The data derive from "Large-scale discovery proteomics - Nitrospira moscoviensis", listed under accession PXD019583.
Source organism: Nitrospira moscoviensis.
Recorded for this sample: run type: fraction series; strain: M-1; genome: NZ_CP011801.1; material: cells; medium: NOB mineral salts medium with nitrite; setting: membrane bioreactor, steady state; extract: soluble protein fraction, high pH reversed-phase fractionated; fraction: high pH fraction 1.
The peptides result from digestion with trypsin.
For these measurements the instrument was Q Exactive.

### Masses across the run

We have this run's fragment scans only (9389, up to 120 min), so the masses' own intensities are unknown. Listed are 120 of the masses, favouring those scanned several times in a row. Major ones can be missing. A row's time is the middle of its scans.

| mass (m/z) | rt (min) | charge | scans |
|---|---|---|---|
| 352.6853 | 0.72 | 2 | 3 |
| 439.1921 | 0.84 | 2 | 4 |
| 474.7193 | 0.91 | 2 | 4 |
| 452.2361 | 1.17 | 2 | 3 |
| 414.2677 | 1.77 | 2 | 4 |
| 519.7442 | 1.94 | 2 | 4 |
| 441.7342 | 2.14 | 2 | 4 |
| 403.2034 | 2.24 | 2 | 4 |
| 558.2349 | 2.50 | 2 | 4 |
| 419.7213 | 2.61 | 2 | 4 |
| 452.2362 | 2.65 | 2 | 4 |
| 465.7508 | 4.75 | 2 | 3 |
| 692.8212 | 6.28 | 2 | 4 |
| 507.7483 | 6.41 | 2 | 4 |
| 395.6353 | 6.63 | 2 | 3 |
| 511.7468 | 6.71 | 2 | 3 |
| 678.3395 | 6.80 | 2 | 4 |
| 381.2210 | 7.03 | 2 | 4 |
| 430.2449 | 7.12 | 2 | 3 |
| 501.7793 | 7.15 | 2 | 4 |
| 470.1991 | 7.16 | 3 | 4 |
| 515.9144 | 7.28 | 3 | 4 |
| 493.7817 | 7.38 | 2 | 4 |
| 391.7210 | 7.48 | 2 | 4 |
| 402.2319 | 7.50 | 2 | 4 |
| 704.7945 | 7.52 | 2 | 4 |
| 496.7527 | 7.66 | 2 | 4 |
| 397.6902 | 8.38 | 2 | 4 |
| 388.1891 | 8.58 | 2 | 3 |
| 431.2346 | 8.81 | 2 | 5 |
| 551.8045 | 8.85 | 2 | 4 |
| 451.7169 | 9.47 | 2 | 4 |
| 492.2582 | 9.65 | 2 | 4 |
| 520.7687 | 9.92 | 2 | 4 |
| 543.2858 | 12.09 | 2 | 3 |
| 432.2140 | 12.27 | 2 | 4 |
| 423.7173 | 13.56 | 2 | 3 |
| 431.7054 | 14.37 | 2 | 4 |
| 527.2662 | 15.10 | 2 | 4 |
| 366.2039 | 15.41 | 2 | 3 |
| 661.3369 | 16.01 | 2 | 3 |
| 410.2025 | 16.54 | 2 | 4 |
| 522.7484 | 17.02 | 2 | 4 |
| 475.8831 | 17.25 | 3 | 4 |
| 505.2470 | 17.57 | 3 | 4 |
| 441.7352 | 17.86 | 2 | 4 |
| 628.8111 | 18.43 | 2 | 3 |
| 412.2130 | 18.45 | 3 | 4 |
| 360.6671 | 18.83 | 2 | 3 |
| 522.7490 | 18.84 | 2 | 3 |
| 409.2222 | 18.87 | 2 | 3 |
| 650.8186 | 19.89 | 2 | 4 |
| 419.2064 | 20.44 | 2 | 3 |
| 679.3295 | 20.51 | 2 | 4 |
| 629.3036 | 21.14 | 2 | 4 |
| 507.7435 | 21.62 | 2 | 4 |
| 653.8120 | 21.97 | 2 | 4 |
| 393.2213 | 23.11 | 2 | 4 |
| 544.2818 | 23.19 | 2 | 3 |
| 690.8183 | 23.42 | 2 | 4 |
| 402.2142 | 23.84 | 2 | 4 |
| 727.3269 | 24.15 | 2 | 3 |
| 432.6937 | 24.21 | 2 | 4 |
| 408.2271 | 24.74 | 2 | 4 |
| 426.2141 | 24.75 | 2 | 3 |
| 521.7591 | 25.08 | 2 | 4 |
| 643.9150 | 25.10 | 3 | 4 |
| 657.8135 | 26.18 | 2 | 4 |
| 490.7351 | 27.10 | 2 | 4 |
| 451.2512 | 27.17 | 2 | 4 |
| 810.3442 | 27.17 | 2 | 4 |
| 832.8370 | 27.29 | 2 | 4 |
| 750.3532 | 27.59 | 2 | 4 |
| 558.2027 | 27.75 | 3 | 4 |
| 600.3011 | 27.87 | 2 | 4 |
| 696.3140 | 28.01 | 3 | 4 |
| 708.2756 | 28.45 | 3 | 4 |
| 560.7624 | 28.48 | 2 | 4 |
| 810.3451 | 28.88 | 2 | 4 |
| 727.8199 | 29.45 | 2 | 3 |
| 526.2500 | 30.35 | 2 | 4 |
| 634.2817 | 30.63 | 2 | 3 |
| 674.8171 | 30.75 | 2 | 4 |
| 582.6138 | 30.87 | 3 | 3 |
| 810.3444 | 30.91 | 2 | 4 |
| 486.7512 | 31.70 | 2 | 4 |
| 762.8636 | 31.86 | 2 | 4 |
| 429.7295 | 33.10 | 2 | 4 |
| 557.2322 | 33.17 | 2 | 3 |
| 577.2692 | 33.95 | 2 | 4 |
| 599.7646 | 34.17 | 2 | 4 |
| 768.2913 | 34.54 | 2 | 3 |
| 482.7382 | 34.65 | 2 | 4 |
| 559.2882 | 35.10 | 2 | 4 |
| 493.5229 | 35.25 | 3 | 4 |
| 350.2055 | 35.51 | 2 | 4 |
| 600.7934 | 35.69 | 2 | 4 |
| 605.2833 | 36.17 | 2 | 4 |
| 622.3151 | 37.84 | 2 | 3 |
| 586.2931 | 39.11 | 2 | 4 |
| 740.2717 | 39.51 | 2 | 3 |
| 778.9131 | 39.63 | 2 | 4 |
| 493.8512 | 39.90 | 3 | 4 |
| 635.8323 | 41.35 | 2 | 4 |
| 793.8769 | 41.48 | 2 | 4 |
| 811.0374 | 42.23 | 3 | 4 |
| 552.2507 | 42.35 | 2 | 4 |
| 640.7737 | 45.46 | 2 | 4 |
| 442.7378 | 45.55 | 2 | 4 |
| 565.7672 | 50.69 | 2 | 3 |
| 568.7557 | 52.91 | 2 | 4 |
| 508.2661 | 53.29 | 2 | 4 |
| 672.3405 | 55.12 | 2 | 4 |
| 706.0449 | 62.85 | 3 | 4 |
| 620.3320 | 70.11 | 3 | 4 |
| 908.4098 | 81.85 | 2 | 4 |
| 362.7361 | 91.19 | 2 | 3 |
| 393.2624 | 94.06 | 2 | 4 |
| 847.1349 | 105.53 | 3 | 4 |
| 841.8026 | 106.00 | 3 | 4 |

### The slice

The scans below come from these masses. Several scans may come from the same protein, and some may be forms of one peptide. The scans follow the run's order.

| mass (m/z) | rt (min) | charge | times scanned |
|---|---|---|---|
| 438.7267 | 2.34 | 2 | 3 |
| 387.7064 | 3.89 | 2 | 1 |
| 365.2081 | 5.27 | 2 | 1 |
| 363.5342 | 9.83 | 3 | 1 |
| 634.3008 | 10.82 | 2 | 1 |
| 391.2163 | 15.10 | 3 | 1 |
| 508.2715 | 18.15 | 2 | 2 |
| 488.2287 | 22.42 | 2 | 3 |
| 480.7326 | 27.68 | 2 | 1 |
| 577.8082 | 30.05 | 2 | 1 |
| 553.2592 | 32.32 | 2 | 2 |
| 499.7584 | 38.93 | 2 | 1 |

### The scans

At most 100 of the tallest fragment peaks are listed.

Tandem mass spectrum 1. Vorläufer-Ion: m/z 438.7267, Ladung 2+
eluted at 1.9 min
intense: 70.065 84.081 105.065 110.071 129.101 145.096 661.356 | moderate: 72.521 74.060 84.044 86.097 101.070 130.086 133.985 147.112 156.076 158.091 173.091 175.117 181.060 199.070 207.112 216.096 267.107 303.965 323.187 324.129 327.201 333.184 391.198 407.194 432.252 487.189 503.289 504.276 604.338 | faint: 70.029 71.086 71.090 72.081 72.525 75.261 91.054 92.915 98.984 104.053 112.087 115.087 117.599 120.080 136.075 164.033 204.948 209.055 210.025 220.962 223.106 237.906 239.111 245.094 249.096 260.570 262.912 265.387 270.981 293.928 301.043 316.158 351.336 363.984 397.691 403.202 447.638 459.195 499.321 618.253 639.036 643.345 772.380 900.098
ID: SQGTAVSAR
Reliability: 0.99
Other possibilities: none
Assignments: 72.08 is V immonium; 74.06 is T immonium; 84.04 is Q-NH3 immonium; 101.07 is Q immonium; 112.09 is R-NH3 immonium; 158.09 is y1-NH3; 175.12 is y1; 199.07 is b2-NH3; 216.10 is b2; 316.16 is y3-NH3; 333.18 is y3; 432.25 is y4; 503.29 is y5; 604.34 is y6; 643.35 is y7-H2O; 661.36 is y7; 772.38 is y8-NH3

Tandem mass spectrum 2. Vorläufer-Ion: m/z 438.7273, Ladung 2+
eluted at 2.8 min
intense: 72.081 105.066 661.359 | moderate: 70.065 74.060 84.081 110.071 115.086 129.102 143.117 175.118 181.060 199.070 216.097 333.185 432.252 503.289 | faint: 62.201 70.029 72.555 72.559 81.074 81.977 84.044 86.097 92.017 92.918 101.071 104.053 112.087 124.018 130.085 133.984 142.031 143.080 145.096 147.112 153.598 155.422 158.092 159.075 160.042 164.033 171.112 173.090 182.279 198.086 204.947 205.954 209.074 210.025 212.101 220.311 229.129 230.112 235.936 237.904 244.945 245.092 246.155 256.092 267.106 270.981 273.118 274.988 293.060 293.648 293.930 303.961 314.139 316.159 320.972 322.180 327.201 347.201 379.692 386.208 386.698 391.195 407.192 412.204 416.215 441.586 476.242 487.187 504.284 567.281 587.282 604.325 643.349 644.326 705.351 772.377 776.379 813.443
The same precursor as scan 1. The peaks in common include scan 1's b2, y1, y3, y4, y5 and y7.
ID: SQGTAVSAR
Reliability: 0.99
Other possibilities: none
Assignments: 72.08 is V immonium; 74.06 is T immonium; 84.04 is Q-NH3 immonium; 101.07 is Q immonium; 112.09 is R-NH3 immonium; 158.09 is y1-NH3; 175.12 is y1; 198.09 is b2-H2O; 199.07 is b2-NH3; 212.10 is int(GTA-H2O); 216.10 is b2; 229.13 is y2-NH3; 230.11 is int(GTA); 246.16 is y2; 256.09 is b3-NH3; 273.12 is b3; 316.16 is y3-NH3; 322.18 is y7-H2O^2; 333.19 is y3; 386.21 is y8-H2O^2; 386.70 is y8-NH3^2; 432.25 is y4; 503.29 is y5; 643.35 is y7-H2O; 644.33 is y7-NH3; 661.36 is y7
Likely co-fragmented peptide: VATQETRA [z=2] - 171.11 is b2; 347.20 is y3; 476.24 is y4; 705.35 is y6; 776.38 is y7

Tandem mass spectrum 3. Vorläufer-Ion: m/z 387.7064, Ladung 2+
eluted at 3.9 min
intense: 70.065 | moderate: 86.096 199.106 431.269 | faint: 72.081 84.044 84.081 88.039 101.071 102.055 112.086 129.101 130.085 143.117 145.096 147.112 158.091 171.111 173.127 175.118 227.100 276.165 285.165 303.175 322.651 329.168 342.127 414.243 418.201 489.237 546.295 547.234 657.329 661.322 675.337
ID: LGAQETR
Reliability: 0.95
Other possibilities: none
Assignments: 84.04 is E-H2O immonium; 86.10 is L/I immonium; 101.07 is Q immonium; 102.06 is E immonium; 112.09 is R-NH3 immonium; 143.12 is a2; 158.09 is y1-NH3; 171.11 is b2; 175.12 is y1; 276.17 is y2; 322.65 is y6-NH3^2; 661.32 is y6

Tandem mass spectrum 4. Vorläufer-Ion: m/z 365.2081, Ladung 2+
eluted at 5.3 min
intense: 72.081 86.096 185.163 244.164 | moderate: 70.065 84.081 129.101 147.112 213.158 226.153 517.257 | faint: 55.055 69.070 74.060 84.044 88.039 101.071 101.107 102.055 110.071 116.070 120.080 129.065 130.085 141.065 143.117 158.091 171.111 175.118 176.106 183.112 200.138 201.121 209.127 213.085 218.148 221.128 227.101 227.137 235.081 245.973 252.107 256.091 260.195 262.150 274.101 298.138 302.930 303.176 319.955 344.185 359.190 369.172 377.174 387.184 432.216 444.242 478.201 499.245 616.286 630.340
ID: VIGTDPK
Reliability: 0.75
Other possibilities: none
Assignments: 70.07 is P immonium; 72.08 is V immonium; 74.06 is T immonium; 84.08 is K-NH3 immonium; 86.10 is L/I immonium; 88.04 is D immonium; 101.11 is K immonium; 129.10 is y1-H2O; 130.09 is y1-NH3; 143.12 is int(IG-CO); 147.11 is y1; 171.11 is int(IG); 185.16 is a2; 213.09 is int(DP); 213.16 is b2; 226.15 is y2-H2O; 227.14 is y2-NH3; 244.16 is y2; 256.09 is int(GTD-H2O); 274.10 is int(GTD); 359.19 is y3; 387.18 is int(IGTD); 499.25 is y5-H2O; 517.26 is y5; 630.34 is y6

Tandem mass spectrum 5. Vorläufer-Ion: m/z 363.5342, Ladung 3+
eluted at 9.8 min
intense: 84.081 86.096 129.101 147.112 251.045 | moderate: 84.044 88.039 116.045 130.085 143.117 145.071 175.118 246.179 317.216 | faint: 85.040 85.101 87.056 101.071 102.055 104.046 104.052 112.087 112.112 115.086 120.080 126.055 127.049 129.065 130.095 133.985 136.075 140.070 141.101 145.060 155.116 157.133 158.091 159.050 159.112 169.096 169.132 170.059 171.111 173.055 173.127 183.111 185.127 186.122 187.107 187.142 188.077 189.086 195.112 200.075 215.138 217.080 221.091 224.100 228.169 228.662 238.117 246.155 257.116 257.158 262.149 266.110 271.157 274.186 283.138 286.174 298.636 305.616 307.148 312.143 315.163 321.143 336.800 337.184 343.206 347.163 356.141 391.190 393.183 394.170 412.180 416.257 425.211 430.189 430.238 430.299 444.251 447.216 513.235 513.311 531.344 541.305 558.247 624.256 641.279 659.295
ID: DGKEQTIAVK
Reliability: 0.99
Other possibilities: none
Assignments: 84.04 is E-H2O immonium; 84.08 is K-NH3 immonium; 86.10 is L/I immonium; 88.04 is a1; 101.07 is Q immonium; 102.06 is E immonium; 129.10 is y1-H2O; 130.09 is y1-NH3; 145.06 is a2; 147.11 is y1; 159.11 is y3^2; 173.06 is b2; 228.17 is y2-H2O; 246.18 is y2; 283.14 is b3-H2O; 286.17 is int(TIA); 315.16 is int(GKE); 317.22 is y3; 321.14 is b6-H2O^2; 412.18 is b4-H2O; 430.19 is b4; 430.30 is y4; 531.34 is y5; 558.25 is b5; 641.28 is b6-H2O; 659.30 is b6

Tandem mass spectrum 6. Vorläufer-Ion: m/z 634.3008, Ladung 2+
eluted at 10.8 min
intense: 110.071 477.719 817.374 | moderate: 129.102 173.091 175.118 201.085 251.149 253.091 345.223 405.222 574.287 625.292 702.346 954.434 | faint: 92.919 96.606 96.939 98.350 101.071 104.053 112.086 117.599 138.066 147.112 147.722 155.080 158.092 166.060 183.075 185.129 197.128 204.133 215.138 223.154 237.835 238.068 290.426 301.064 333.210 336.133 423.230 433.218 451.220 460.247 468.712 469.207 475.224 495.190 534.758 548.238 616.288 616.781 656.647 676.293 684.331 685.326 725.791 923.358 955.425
ID: EALHDQNDAVR
Reliability: 0.99
Other possibilities: none
Assignments: 101.07 is Q immonium; 110.07 is H immonium; 112.09 is R-NH3 immonium; 158.09 is y1-NH3; 173.09 is a2; 175.12 is y1; 183.08 is b2-H2O; 185.13 is int(AL); 201.09 is b2; 223.15 is int(LH-CO); 251.15 is int(LH); 253.09 is int(HD); 345.22 is y3; 423.23 is a4; 433.22 is b4-H2O; 451.22 is b4; 460.25 is y4; 468.71 is y8-H2O^2; 469.21 is y8-NH3^2; 477.72 is y8^2; 495.19 is int(HDQN); 548.24 is b5-H2O; 574.29 is y5; 625.29 is precursor-H2O^2; 676.29 is b6-H2O; 684.33 is y6-H2O; 685.33 is y6-NH3; 702.35 is y6; 817.37 is y7; 954.43 is y8

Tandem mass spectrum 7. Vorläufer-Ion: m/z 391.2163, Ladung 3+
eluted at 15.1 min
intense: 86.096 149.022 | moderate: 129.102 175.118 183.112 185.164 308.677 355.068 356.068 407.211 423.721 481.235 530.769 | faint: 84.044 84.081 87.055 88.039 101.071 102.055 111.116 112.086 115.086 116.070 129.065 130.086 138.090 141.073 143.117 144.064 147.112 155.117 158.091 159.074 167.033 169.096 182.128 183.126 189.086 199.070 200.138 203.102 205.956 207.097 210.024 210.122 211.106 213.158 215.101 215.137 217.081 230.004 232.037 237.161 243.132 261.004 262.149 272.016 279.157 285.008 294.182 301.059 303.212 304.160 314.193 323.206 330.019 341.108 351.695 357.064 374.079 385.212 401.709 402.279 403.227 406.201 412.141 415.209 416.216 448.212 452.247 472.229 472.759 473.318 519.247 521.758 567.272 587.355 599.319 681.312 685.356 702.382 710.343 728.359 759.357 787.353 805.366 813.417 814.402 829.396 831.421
ID: QVIEDNAVKR
Reliability: 0.99
Other possibilities: none
Assignments: 84.04 is E-H2O immonium; 84.08 is K-NH3 immonium; 86.10 is L/I immonium; 87.06 is N immonium; 88.04 is D immonium; 101.07 is a1; 102.06 is E immonium; 112.09 is R-NH3 immonium; 158.09 is y1-NH3; 175.12 is y1; 200.14 is a2; 210.12 is b2-H2O; 211.11 is b2-NH3; 237.16 is y4^2; 294.18 is y5^2; 303.21 is y2; 323.21 is b3-H2O; 351.70 is y6^2; 385.21 is precursor-H2O^3; 402.28 is y3; 407.21 is y7-H2O^2; 416.22 is y7^2; 452.25 is b4-H2O; 472.76 is y8^2; 473.32 is y4; 567.27 is b5-H2O; 587.36 is y5; 681.31 is b6-H2O; 685.36 is y6-NH3; 702.38 is y6; 813.42 is y7-H2O; 814.40 is y7-NH3; 831.42 is y7

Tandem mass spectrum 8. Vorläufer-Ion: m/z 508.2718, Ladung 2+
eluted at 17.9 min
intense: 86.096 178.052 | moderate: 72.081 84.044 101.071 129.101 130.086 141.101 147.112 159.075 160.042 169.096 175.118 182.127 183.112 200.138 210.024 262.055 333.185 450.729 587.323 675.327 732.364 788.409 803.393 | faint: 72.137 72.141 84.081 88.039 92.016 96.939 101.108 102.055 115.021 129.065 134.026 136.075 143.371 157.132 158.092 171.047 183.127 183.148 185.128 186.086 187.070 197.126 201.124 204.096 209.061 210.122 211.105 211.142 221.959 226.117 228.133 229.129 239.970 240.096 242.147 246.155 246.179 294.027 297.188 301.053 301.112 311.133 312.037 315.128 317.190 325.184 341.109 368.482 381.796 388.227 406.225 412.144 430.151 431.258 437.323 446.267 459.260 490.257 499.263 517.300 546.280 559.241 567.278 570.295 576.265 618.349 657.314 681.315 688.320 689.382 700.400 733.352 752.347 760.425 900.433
Relative to scan 7, this peptide measures about 156.10 Da lighter. Shifted by that mass: that scan's y2 to 147.11 (y1 here), y3 to 246.18 (y2 here), y5 to 431.26 (y4 here), y6 to 546.28 (y5 here), y7 to 675.33 (y6 here).
ID: QVIEDNAVK
Reliability: 0.99
Other possibilities: none
Assignments: 72.08 is V immonium; 84.04 is E-H2O immonium; 84.08 is K-NH3 immonium; 86.10 is L/I immonium; 88.04 is D immonium; 101.07 is a1; 102.06 is E immonium; 129.10 is y1-H2O; 130.09 is y1-NH3; 147.11 is y1; 200.14 is a2; 210.12 is b2-H2O; 211.11 is b2-NH3; 228.13 is b2; 246.18 is y2; 301.11 is int(DNA); 430.15 is int(EDNA); 431.26 is y4; 499.26 is precursor-H2O^2; 546.28 is y5; 567.28 is b5-H2O; 657.31 is y6-H2O; 675.33 is y6; 681.32 is b6-H2O; 752.35 is b7-H2O; 788.41 is y7

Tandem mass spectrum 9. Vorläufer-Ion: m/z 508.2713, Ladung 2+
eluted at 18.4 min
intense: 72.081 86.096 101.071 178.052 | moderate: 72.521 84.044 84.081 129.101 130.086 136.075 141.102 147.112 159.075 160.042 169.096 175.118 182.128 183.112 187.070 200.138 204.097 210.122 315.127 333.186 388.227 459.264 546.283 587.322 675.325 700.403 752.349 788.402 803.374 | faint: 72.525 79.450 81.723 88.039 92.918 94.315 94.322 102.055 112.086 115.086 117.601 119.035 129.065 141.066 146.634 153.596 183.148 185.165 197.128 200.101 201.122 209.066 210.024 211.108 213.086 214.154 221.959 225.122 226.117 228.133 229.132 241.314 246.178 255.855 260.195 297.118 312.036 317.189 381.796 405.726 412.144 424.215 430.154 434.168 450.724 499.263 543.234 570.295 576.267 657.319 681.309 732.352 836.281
The same precursor as scan 8 and at about the same time. Shared peaks include scan 8's b2, y1, y2, y5, y6 and y7.
ID: QVIEDNAVK
Reliability: 0.99
Other possibilities: none
Assignments: 72.08 is V immonium; 84.04 is E-H2O immonium; 84.08 is K-NH3 immonium; 86.10 is L/I immonium; 88.04 is D immonium; 101.07 is a1; 102.06 is E immonium; 129.10 is y1-H2O; 130.09 is y1-NH3; 147.11 is y1; 200.14 is a2; 210.12 is b2-H2O; 211.11 is b2-NH3; 228.13 is b2; 246.18 is y2; 430.15 is int(EDNA); 499.26 is precursor-H2O^2; 546.28 is y5; 657.32 is y6-H2O; 675.33 is y6; 681.31 is b6-H2O; 752.35 is b7-H2O; 788.40 is y7

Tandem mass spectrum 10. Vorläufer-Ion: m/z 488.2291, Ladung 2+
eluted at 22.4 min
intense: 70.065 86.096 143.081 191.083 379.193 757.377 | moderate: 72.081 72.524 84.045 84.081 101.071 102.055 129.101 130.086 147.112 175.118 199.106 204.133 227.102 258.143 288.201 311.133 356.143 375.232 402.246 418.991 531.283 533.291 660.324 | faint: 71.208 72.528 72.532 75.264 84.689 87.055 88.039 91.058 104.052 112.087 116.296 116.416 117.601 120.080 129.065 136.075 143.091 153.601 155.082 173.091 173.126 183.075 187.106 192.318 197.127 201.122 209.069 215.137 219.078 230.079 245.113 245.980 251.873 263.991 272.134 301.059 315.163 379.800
ID: SMPEEINR
Reliability: 0.98
Other possibilities: none
Assignments: 70.07 is P immonium; 84.05 is E-H2O immonium; 86.10 is L/I immonium; 87.06 is N immonium; 102.06 is E immonium; 104.05 is M immonium; 112.09 is R-NH3 immonium; 175.12 is y1; 191.08 is a2; 199.11 is int(PE-CO); 219.08 is b2; 227.10 is int(PE); 272.13 is y2-NH3; 356.14 is int(PEE); 379.19 is y6^2; 402.25 is y3; 531.28 is y4; 660.32 is y5; 757.38 is y6

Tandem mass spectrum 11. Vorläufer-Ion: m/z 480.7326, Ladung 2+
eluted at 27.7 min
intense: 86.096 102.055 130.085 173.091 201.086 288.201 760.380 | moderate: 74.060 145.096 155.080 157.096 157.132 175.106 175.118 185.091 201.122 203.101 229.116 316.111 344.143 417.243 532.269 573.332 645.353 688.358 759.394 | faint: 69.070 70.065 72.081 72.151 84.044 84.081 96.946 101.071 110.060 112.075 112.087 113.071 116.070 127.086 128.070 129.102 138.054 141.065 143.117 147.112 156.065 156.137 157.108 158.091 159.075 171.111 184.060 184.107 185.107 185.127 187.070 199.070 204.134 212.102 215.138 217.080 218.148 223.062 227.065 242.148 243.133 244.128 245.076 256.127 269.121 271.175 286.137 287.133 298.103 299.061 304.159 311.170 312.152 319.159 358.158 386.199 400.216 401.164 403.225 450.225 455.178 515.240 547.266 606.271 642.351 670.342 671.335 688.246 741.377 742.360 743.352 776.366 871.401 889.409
ID: AEDIDIER
Reliability: 0.99
Other possibilities: none
Assignments: 84.04 is E-H2O immonium; 86.10 is L/I immonium; 102.06 is E immonium; 112.09 is R-NH3 immonium; 157.11 is y1-H2O; 158.09 is y1-NH3; 173.09 is a2; 175.12 is y1; 201.09 is b2; 287.13 is y2-NH3; 298.10 is b3-H2O; 304.16 is y2; 316.11 is b3; 344.14 is int(DID); 358.16 is int(EDI); 400.22 is y3-NH3; 417.24 is y3; 515.24 is y4-NH3; 532.27 is y4; 645.35 is y5; 742.36 is y6-H2O; 743.35 is y6-NH3; 760.38 is y6; 871.40 is y7-H2O

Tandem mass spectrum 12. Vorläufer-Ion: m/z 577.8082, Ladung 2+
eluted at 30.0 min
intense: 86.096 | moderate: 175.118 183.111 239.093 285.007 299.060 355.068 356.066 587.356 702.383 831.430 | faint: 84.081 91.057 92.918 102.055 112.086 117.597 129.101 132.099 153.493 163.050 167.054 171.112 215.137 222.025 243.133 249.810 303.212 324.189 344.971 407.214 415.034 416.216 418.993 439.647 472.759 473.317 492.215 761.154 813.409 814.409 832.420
Against scan 7, the neutral mass is about 17.03 Da lighter. Shared peaks include that scan's y1, y2, y4, y5, y6, y7, y7^2 and y8^2.
ID: [Gln->pyro-Glu]-QVIEDNAVKR
Reliability: 0.99
Other possibilities: none
Assignments: 84.08 is K-NH3 immonium; 86.10 is L/I immonium; 102.06 is E immonium; 112.09 is R-NH3 immonium; 171.11 is int(AV); 175.12 is y1; 183.11 is a2; 215.14 is int(IE-CO); 243.13 is int(IE); 303.21 is y2; 324.19 is b3; 407.21 is y7-H2O^2; 416.22 is y7^2; 472.76 is y8^2; 473.32 is y4; 587.36 is y5; 702.38 is y6; 813.41 is y7-H2O; 814.41 is y7-NH3; 831.43 is y7

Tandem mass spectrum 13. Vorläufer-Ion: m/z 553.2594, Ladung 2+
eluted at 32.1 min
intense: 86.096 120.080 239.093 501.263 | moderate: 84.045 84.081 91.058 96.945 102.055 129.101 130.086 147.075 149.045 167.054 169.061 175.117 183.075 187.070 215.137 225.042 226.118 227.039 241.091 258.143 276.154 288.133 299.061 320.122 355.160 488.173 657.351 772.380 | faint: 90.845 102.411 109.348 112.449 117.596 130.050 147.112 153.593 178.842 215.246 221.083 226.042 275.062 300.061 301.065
ID: EGFDGVPQEK
Reliability: 0.99
Other possibilities: none
Assignments: 84.05 is E-H2O immonium; 84.08 is K-NH3 immonium; 102.06 is a1; 120.08 is F immonium; 129.10 is y1-H2O; 130.09 is y1-NH3; 147.11 is y1; 169.06 is b2-H2O; 187.07 is b2; 258.14 is y2-H2O; 276.15 is y2; 320.12 is int(GFD); 355.16 is int(PQE); 488.17 is b5-H2O; 501.26 is y4; 657.35 is y6; 772.38 is y7

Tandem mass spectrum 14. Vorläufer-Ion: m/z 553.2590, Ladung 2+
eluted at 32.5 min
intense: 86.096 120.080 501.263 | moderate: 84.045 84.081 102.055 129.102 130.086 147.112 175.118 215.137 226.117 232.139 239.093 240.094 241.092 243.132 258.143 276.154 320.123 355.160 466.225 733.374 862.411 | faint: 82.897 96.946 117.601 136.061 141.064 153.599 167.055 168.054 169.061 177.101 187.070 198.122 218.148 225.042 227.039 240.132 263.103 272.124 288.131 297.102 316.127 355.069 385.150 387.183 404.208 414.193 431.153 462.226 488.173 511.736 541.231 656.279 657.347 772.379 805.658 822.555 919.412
The same precursor as scan 13 and at about the same time. The peaks in common include that scan's b2, y1, y2, y4, y6 and y7.
ID: EGFDGVPQEK
Reliability: 0.99
Other possibilities: none
Assignments: 84.05 is E-H2O immonium; 84.08 is K-NH3 immonium; 102.06 is a1; 120.08 is F immonium; 129.10 is y1-H2O; 130.09 is y1-NH3; 147.11 is y1; 169.06 is b2-H2O; 187.07 is b2; 258.14 is y2-H2O; 272.12 is int(DGV); 276.15 is y2; 316.13 is b3-H2O; 320.12 is int(GFD); 355.16 is int(PQE); 387.18 is y3-NH3; 404.21 is y3; 431.15 is b4-H2O; 488.17 is b5-H2O; 501.26 is y4; 657.35 is y6; 772.38 is y7

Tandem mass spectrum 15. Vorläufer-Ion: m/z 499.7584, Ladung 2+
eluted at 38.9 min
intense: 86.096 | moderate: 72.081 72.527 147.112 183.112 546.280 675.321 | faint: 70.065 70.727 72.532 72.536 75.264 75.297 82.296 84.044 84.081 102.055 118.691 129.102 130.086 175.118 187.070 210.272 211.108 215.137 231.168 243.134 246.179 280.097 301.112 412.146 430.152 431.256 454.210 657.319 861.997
Compared with scan 9, this peptide measures about 17.03 Da lighter. Recurring here: scan 9's y1, y2, y5 and y6. Shifted by that mass: scan 9's b2 to 211.11.
ID: [Gln->pyro-Glu]-QVIEDNAVK
Reliability: 0.99
Other possibilities: none
Assignments: 72.08 is V immonium; 84.04 is a1; 84.08 is K-NH3 immonium; 86.10 is L/I immonium; 102.06 is E immonium; 129.10 is y1-H2O; 130.09 is y1-NH3; 147.11 is y1; 183.11 is a2; 211.11 is b2; 246.18 is y2; 301.11 is int(DNA); 430.15 is int(EDNA); 431.26 is y4; 546.28 is y5; 657.32 is y6-H2O; 675.32 is y6

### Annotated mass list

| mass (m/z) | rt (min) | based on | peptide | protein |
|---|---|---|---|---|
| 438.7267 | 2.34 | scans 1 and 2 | SQGTAVSAR | pheS |
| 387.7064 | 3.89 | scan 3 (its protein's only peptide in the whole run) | LGAQETR | TonB C-terminal domain-containing protein (A0A0K2GJ92) (rests on one peptide) |
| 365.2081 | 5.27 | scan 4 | VIGTDPK (uncertain) | htrA, if the peptide is right |
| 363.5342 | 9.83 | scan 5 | DGKEQTIAVK | htrA |
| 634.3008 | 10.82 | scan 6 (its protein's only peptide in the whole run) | EALHDQNDAVR | HEAT repeat domain-containing protein (A0A0K2GGG0) (rests on one peptide) |
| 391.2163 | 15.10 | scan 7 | QVIEDNAVKR | pheS |
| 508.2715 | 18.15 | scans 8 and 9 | QVIEDNAVK | pheS |
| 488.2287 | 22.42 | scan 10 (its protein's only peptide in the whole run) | SMPEEINR | UDP-N-acetylglucosamine 2-epimerase-like protein (A0A0K2GFR0) (rests on one peptide) |
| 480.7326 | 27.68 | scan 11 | AEDIDIER | atpC |
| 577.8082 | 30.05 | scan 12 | [Gln->pyro-Glu]-QVIEDNAVKR | pheS |
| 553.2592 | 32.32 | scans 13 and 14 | EGFDGVPQEK | T6SS Phospholipase effector Tle1-like catalytic domain-containing protein (A0A0K2GA44) |
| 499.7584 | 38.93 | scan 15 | [Gln->pyro-Glu]-QVIEDNAVK | pheS |

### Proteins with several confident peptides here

- Scans 1, 2, 7, 8, 9, 12 and 15: 3 peptides of Phenylalanine--tRNA ligase alpha subunit (pheS, A0A0K2G826). These scans cover residues 176-185 and 361-369 of its 521 residues.